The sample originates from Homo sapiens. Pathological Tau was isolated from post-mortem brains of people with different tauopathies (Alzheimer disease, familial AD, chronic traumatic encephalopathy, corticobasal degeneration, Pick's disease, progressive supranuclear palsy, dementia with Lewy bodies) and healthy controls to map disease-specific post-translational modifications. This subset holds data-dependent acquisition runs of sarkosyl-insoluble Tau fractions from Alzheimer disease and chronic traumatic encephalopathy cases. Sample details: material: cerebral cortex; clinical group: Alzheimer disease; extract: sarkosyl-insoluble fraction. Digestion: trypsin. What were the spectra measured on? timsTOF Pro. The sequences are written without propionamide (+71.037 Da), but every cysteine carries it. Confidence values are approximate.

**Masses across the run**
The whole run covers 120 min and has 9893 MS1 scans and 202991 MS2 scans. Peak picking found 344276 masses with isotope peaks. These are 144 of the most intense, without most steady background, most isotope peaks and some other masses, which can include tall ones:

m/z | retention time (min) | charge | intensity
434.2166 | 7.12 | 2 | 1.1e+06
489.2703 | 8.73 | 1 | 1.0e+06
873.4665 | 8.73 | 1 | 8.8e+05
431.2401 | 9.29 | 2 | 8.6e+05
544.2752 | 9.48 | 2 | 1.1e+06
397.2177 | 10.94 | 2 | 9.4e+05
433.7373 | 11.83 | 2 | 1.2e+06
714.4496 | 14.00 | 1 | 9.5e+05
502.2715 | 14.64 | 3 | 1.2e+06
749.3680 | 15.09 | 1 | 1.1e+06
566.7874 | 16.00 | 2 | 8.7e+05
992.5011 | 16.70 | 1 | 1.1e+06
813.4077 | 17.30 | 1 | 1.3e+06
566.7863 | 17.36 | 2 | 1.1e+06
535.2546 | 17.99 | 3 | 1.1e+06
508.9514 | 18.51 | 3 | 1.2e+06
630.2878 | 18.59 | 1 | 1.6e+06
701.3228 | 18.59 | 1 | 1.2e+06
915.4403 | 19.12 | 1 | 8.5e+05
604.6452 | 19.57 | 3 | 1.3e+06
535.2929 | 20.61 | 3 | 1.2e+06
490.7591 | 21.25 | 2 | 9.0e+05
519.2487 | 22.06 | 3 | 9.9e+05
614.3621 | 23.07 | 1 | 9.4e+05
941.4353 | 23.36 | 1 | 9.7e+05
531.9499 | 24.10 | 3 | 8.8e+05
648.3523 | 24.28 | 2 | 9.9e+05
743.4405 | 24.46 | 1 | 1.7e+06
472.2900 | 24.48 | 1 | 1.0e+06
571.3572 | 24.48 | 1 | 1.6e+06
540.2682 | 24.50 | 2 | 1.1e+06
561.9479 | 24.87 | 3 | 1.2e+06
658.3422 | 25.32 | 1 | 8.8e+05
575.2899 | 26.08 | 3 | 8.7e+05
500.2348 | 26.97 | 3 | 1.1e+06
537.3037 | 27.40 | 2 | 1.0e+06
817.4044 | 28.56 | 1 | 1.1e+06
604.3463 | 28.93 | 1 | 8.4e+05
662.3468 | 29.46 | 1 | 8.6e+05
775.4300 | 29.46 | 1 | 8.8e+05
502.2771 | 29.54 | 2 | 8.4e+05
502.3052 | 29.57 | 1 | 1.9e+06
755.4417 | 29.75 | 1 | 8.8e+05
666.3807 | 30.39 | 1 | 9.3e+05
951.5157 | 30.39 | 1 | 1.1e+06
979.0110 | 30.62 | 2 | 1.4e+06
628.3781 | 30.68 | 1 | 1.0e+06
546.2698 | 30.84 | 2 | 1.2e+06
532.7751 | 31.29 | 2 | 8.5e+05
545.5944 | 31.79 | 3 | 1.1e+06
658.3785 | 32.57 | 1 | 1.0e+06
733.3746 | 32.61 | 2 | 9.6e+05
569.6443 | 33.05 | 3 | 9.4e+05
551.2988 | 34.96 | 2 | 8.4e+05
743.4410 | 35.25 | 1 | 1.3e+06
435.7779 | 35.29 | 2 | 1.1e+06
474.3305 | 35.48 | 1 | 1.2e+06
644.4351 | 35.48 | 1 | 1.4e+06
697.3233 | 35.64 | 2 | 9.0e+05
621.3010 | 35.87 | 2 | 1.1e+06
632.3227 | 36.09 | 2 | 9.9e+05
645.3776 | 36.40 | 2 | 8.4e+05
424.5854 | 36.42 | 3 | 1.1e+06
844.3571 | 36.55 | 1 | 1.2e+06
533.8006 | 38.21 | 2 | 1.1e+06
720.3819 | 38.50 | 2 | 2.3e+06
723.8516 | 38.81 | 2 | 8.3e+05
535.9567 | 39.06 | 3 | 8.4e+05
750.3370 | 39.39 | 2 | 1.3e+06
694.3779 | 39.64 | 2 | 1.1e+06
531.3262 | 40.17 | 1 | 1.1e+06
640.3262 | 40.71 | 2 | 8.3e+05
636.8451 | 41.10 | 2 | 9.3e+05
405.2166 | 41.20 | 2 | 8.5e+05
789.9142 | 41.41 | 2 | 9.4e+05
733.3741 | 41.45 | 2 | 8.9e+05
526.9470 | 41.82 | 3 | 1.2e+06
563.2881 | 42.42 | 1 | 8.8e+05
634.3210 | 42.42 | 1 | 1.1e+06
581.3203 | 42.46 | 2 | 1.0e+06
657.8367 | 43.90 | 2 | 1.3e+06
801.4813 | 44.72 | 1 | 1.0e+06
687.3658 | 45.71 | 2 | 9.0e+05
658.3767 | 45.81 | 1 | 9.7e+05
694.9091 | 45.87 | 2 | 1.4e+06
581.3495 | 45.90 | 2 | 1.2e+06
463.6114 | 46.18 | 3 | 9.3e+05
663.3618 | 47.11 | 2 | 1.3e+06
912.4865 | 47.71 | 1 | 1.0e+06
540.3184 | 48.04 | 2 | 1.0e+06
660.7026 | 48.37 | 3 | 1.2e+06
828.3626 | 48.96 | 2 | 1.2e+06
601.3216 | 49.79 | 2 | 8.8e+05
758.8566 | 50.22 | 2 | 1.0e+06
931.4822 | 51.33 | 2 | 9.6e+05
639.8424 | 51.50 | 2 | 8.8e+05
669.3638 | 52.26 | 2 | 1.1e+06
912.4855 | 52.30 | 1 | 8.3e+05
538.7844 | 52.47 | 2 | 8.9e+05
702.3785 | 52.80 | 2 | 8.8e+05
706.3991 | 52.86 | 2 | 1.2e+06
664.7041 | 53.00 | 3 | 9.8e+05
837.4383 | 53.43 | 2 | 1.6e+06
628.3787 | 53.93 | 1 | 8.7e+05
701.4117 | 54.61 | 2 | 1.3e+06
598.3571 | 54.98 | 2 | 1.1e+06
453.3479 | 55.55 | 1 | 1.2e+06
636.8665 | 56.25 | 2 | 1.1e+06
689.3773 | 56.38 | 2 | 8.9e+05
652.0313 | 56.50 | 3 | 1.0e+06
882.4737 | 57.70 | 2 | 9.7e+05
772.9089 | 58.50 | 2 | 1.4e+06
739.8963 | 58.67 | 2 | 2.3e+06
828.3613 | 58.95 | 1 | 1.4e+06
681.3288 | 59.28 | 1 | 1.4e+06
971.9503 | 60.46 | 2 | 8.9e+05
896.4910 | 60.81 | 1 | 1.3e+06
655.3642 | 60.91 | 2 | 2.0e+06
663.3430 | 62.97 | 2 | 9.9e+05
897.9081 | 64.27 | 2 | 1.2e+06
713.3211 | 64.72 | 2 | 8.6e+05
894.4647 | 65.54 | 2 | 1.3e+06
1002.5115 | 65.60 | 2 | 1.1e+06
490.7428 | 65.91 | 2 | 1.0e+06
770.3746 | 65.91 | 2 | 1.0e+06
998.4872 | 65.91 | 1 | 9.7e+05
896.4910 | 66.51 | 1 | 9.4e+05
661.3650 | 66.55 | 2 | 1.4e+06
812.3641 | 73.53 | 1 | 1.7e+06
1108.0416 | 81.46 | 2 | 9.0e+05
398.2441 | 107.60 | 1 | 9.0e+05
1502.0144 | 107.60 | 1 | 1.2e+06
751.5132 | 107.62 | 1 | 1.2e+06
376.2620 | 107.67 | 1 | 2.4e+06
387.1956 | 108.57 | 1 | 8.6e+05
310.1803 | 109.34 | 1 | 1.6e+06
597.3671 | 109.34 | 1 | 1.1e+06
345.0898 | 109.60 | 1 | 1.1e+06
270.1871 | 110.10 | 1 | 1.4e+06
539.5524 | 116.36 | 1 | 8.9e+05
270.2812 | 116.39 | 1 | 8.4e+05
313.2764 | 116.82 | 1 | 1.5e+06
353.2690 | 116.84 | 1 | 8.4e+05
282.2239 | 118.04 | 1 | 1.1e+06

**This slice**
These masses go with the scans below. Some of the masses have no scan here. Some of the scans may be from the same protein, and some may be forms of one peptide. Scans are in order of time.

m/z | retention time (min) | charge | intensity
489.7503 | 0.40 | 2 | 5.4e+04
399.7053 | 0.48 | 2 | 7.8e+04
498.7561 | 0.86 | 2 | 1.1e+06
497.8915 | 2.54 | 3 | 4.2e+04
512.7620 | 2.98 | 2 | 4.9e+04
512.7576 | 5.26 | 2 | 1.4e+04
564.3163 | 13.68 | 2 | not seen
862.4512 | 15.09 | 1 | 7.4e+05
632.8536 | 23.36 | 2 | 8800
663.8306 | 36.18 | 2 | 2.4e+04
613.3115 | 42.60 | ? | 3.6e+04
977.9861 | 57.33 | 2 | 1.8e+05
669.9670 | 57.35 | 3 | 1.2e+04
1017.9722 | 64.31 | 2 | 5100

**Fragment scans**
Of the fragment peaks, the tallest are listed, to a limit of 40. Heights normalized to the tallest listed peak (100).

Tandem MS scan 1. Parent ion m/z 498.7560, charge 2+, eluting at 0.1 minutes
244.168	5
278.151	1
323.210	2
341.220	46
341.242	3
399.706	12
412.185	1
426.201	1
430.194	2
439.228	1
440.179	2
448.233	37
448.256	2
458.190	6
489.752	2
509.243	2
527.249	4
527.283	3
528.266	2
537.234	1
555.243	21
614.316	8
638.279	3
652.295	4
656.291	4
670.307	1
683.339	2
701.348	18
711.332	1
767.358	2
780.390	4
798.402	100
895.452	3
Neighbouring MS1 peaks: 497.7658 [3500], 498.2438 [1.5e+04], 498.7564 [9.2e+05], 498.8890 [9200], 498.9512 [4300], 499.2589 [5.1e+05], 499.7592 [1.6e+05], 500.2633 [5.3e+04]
What it could be:
* TPPSSGEPPK (prob. 0.99)
Annotation:
* 244.17 = y_2
* 278.15 = b_3-H2O
* 323.21 = y_3-H2O
* 341.22 = y_3
* 399.71 = y_8^2
* 426.20 = internal PPSSG
* 439.23 = y_9-H2O^2
* 448.23 = y_9^2
* 458.19 = internal PSSGE
* 489.75 = parent-H2O^2
* 509.24 = b_6-H2O
* 527.25 = b_6
* 527.28 = y_5
* 555.24 = internal PPSSGE
* 614.32 = y_6
* 638.28 = b_7-H2O
* 656.29 = b_7
* 683.34 = y_7-H2O
* 701.35 = y_7
* 780.39 = y_8-H2O
* 798.40 = y_8
* 895.45 = y_9

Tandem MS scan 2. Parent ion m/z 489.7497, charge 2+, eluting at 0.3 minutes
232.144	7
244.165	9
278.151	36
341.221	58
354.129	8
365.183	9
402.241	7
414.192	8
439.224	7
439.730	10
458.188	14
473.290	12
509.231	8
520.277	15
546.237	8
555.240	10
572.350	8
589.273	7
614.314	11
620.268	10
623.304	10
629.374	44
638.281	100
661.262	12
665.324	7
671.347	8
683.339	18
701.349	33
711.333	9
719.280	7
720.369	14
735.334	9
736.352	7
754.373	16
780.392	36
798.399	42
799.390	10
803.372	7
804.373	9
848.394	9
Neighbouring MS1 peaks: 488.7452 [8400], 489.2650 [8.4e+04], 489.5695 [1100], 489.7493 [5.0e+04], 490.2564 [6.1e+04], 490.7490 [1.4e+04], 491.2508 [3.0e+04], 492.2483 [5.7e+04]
What it could be: no confident match

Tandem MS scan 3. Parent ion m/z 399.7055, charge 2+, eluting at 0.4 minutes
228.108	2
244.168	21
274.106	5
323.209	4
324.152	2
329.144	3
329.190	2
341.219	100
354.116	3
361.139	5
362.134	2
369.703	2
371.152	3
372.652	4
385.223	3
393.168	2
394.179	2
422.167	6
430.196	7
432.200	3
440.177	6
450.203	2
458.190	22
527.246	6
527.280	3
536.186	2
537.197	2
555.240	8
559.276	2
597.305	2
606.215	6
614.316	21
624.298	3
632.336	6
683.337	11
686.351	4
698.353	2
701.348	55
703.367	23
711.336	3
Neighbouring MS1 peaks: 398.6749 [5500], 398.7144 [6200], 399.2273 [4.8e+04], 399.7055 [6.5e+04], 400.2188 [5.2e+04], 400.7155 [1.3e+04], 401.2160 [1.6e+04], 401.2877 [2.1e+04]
Compared with scan 1, this peptide measures about 198.10 Da lighter. Recurring here: that scan's y_2, y_3, y_5, y_6 and y_7. Shifted by that mass: scan 1's b_6 to 329.14 (b_4 here), b_7 to 458.19 (b_5 here).
What it could be:
* PSSGEPPK (prob. 0.99)
Annotation:
* 244.17 = y_2
* 274.11 = internal SGE
* 323.21 = y_3-H2O
* 329.14 = b_4
* 341.22 = y_3
* 361.14 = internal SSGE
* 430.20 = a_5
* 440.18 = b_5-H2O
* 458.19 = b_5
* 527.25 = a_6
* 527.28 = y_5
* 555.24 = b_6
* 614.32 = y_6
* 683.34 = y_7-H2O
* 701.35 = y_7

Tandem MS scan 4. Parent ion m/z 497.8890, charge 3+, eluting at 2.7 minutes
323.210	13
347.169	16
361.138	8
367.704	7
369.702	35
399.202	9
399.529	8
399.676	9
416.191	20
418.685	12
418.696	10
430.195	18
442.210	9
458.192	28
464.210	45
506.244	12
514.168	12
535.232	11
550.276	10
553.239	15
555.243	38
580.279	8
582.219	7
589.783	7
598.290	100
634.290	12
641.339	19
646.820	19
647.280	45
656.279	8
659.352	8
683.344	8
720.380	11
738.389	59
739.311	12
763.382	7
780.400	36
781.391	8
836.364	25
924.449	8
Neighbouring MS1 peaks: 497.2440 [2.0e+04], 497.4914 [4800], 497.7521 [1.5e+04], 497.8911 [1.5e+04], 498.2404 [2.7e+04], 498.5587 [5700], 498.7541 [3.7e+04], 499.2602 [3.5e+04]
Against scan 1, the neutral mass is about 495.15 Da heavier. The peaks in common include scan 1's b_7. Shifted by that mass, divided by the ion's charge: scan 1's y_2 to 739.31 (y_6 here), y_3 to 836.36 (y_7 here), y_8^2 to 647.28 (y_12^2 here).
What it could be:
* TPPSSGEPPKS(ph)GDR (prob. 0.98)
Annotation:
* 323.21 = internal PPK
* 347.17 = y_3
* 361.14 = internal SSGE
* 369.70 = y_7-H3PO4^2
* 416.19 = y_4-H3PO4
* 418.69 = y_7^2
* 458.19 = internal PSSGE
* 506.24 = y_10-H3PO4^2
* 514.17 = y_4
* 555.24 = y_10^2
* 598.29 = y_12-H3PO4^2
* 641.34 = y_6-H3PO4
* 646.82 = y_13-H3PO4^2
* 647.28 = y_12^2
* 656.28 = b_7
* 738.39 = y_7-H3PO4
* 739.31 = y_6
* 836.36 = y_7
* 924.45 = y_9-H3PO4

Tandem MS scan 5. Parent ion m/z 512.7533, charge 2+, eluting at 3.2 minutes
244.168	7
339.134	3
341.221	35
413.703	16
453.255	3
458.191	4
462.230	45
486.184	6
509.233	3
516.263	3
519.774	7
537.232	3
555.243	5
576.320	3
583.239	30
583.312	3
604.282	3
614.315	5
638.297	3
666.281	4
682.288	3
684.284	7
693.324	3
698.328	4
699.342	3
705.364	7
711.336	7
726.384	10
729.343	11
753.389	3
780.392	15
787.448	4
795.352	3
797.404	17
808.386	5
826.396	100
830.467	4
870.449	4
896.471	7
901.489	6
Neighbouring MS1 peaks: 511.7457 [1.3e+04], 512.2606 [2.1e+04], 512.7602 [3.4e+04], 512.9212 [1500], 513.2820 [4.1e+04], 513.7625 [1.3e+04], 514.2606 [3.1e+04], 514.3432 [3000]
Compared with scan 1, the neutral mass is about 27.99 Da heavier. Shared peaks include scan 1's y_2, y_3 and y_6. Moved by the same mass, divided by the ion's charge: that scan's b_6 to 555.24, b_7 to 684.28, y_7 to 729.34, y_8 to 826.40, y_8^2 to 413.70.
What it could be:
* TPPS(fo)SGEPPK (prob. 0.85)
* none of these (prob. 0.15)
Annotation:
* 244.17 = y_2
* 341.22 = y_3
* 413.70 = y_8^2
* 462.23 = y_9^2
* 486.18 = internal PS(fo)SGE
* 537.23 = b_6-H2O
* 555.24 = b_6
* 583.24 = internal PPS(fo)SGE
* 614.32 = y_6
* 666.28 = b_7-H2O
* 684.28 = b_7
* 711.34 = y_7-H2O
* 729.34 = y_7
* 808.39 = y_8-H2O
* 826.40 = y_8

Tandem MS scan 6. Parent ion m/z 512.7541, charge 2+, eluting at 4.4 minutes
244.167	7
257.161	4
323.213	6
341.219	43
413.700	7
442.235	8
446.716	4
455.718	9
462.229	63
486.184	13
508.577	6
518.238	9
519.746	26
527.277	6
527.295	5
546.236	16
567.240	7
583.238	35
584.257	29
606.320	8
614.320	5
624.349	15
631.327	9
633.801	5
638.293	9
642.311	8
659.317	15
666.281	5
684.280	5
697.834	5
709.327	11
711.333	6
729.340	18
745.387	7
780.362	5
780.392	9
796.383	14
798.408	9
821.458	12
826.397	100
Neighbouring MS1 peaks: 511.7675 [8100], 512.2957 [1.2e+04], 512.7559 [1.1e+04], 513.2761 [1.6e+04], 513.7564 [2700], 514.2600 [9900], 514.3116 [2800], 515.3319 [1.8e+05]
Same precursor as scan 5. A modification may sit on another residue here, which would move the fragments between the two sites. The peaks in common include scan 5's b_7, y_2, y_3, y_7, y_8, y_8^2 and y_9^2.
What it could be:
* TPPSS(fo)GEPPK (prob. 0.60)
* TPPS(fo)SGEPPK (prob. 0.30)
These differ only in where the modification sits.
Annotation, taking the likeliest candidate:
* 244.17 = y_2
* 341.22 = y_3
* 413.70 = y_8^2
* 462.23 = y_9^2
* 486.18 = internal PSS(fo)GE
* 527.28 = y_5
* 583.24 = internal PPSS(fo)GE
* 642.31 = y_6
* 666.28 = b_7-H2O
* 684.28 = b_7
* 711.33 = y_7-H2O
* 729.34 = y_7
* 826.40 = y_8

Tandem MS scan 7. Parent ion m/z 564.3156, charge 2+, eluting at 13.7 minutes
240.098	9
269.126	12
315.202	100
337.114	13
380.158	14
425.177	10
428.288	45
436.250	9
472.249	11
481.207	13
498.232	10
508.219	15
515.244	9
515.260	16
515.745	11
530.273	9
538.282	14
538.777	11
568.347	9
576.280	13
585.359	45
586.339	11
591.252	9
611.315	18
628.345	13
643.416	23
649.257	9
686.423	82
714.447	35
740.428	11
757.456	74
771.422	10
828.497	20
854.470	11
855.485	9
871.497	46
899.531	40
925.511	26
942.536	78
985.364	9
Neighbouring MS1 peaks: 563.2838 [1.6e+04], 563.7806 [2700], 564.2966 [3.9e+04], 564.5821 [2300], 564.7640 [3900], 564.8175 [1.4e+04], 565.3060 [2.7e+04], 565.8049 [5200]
What it could be:
* GQANATR(cit)IPAK (prob. 0.90)
Annotation:
* 240.10 = b_3-NH3
* 315.20 = y_3
* 425.18 = b_5-NH3
* 428.29 = y_4
* 436.25 = y_8^2
* 568.35 = y_5-NH3
* 686.42 = y_6
* 740.43 = y_7-NH3
* 757.46 = y_7
* 854.47 = y_8-NH3
* 871.50 = y_8
* 925.51 = y_9-NH3
* 942.54 = y_9

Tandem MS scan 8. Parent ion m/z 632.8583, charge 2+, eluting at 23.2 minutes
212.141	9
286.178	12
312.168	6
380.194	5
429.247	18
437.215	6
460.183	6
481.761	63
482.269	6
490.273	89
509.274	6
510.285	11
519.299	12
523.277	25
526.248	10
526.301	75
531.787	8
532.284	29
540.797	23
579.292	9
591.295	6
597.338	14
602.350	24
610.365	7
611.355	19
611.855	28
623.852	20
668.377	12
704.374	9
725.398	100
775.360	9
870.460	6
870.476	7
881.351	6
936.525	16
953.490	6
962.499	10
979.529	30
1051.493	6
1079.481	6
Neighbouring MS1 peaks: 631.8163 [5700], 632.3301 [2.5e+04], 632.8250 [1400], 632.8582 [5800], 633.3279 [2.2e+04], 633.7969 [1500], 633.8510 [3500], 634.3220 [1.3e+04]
What it could be:
* IATPR(cit)GAAPPGQK (prob. 0.90)
Annotation:
* 286.18 = b_3
* 312.17 = internal PR(cit)G
* 380.19 = internal PPGQ
* 429.25 = y_4
* 481.76 = y_10-NH3^2
* 490.27 = y_10^2
* 509.27 = y_5-NH3
* 526.30 = y_5
* 531.79 = y_11-H2O^2
* 532.28 = y_11-NH3^2
* 540.80 = y_11^2
* 597.34 = b_6
* 623.85 = parent-H2O^2
* 668.38 = b_7
* 725.40 = y_8
* 979.53 = y_10

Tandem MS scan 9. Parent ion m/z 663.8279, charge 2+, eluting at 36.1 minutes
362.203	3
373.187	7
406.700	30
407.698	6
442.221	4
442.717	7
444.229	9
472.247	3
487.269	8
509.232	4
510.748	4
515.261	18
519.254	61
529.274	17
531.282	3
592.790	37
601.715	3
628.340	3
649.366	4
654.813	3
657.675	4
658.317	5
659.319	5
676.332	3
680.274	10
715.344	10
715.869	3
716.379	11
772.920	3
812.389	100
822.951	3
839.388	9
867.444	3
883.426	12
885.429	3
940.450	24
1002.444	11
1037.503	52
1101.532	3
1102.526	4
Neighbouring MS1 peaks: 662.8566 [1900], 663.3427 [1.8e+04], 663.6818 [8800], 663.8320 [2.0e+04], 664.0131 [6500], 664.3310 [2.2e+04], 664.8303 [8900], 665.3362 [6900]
What it could be:
* AAFPGAPGEGPEAR (prob. 0.99)
Annotation:
* 373.19 = internal AFPG
* 406.70 = y_8^2
* 442.22 = y_9^2
* 444.23 = b_5
* 472.25 = y_4
* 487.27 = a_6
* 510.75 = y_11-NH3^2
* 515.26 = b_6
* 519.25 = y_11^2
* 529.27 = y_5
* 592.79 = y_12^2
* 654.81 = parent-H2O^2
* 658.32 = y_6
* 715.34 = y_7
* 812.39 = y_8
* 883.43 = y_9
* 940.45 = y_10
* 1037.50 = y_11

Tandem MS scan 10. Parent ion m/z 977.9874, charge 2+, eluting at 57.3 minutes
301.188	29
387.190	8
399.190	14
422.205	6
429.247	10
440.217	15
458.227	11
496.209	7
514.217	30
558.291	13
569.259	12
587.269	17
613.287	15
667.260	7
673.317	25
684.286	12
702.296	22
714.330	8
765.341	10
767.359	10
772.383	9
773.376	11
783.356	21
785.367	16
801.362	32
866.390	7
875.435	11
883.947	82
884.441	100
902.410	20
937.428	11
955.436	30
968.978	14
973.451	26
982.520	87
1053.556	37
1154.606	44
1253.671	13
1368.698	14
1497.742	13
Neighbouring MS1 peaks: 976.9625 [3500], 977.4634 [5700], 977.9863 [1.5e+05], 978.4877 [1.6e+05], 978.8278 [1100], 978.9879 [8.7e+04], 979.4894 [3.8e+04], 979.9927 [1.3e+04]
What it could be:
* STPTAEDVTAPLVDEGAPGK (prob. 0.99)
Annotation:
* 301.19 = y_3
* 387.19 = b_4
* 399.19 = internal PTAE
* 429.25 = y_5
* 440.22 = b_5-H2O
* 458.23 = b_5
* 514.22 = internal PTAED
* 558.29 = y_6
* 569.26 = b_6-H2O
* 587.27 = b_6
* 613.29 = internal PTAEDV
* 673.32 = y_7
* 684.29 = b_7-H2O
* 702.30 = b_7
* 772.38 = y_8
* 783.36 = b_8-H2O
* 801.36 = b_8
* 875.44 = y_18-NH3^2
* 883.95 = y_18^2
* 884.44 = y_18^2 iso1
* 902.41 = b_9
* 955.44 = b_10-H2O
* 968.98 = parent-H2O^2
* 973.45 = b_10
* 982.52 = y_10
* 1053.56 = y_11
* 1154.61 = y_12
* 1253.67 = y_13
* 1368.70 = y_14
* 1497.74 = y_15

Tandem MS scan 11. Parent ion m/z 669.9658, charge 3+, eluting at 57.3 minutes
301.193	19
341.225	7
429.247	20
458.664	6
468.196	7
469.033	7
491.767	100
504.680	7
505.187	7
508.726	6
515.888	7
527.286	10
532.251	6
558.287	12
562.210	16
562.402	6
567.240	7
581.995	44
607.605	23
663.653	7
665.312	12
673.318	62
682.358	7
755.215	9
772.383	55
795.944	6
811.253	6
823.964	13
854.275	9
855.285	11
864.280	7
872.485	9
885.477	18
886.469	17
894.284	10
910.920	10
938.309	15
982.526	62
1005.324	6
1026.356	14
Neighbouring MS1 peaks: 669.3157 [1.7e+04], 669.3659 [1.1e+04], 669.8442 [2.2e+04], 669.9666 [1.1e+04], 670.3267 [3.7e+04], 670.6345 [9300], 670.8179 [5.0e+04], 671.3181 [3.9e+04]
Against scan 10, the neutral mass is about 52.92 Da heavier. Shared peaks include scan 10's y_3, y_5, y_6, y_7, y_8 and y_10. Moved by the same mass: that scan's b_7 to 755.22, b_8 to 854.28, b_10 to 1026.36.
What it could be:
* STPTAEDVTAPLVDEGAPGK with an iron(III) ion in place of three protons (+52.911 Da); the site is not settled (prob. 0.90)
Annotation:
* 301.19 = y_3
* 429.25 = y_5
* 491.77 = y_10^2
* 527.29 = y_11^2
* 558.29 = y_6
* 673.32 = y_7
* 755.22 = b_7
* 772.38 = y_8
* 854.28 = b_8
* 885.48 = y_9
* 982.53 = y_10
* 1026.36 = b_10

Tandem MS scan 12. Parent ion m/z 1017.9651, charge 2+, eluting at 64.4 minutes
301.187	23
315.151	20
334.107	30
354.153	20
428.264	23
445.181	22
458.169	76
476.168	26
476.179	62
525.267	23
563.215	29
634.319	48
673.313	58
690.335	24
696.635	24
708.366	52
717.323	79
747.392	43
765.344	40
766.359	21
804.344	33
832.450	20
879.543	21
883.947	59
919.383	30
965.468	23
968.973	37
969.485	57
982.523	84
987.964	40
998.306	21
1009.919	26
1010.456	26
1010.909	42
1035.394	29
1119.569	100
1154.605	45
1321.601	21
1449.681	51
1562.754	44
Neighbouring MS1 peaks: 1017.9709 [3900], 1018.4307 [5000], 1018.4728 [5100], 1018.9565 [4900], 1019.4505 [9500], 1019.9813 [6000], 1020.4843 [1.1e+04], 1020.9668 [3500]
What it could be:
* S(ph)TPTAEDVTAPLVDEGAPGK (prob. 0.45)
* ST(ph)PTAEDVTAPLVDEGAPGK (prob. 0.30)
* none of these (prob. 0.25)
These differ only in where the modification sits.
Annotation, taking the likeliest candidate:
* 301.19 = y_3
* 673.31 = y_7
* 883.95 = y_18^2
* 968.97 = parent-H3PO4^2
* 982.52 = y_10
* 1035.39 = b_10-H2O
* 1154.61 = y_12

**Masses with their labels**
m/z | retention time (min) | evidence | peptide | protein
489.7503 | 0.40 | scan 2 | unassigned | -
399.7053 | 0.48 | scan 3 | PSSGEPPK | MAPT
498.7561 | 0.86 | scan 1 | TPPSSGEPPK | MAPT
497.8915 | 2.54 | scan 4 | TPPSSGEPPKS(ph)GDR | MAPT
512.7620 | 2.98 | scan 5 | TPPS(fo)SGEPPK | MAPT
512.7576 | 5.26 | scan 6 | TPPSS(fo)GEPPK (site uncertain) | MAPT
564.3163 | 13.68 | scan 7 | GQANATR(cit)IPAK | MAPT
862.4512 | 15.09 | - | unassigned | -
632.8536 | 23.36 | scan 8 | IATPR(cit)GAAPPGQK | MAPT
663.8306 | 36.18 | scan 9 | AAFPGAPGEGPEAR | MAPT
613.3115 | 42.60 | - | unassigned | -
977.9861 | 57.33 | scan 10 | STPTAEDVTAPLVDEGAPGK | MAPT
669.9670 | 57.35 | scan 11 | STPTAEDVTAPLVDEGAPGK plus an iron(III) ion in place of three protons (+52.911 Da), site not determined | MAPT
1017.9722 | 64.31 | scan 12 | S(ph)TPTAEDVTAPLVDEGAPGK (only a guess) | MAPT, if the peptide is right

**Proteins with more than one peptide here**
- Scans 1, 3, 4, 5, 6, 7, 8, 9, 10 and 11: 7 peptides of Microtubule-associated protein tau (MAPT, P10636). These scans cover residues 68-87, 325-338, 468-491 and 498-511 of its 758 residues. Scan 12 may belong here too.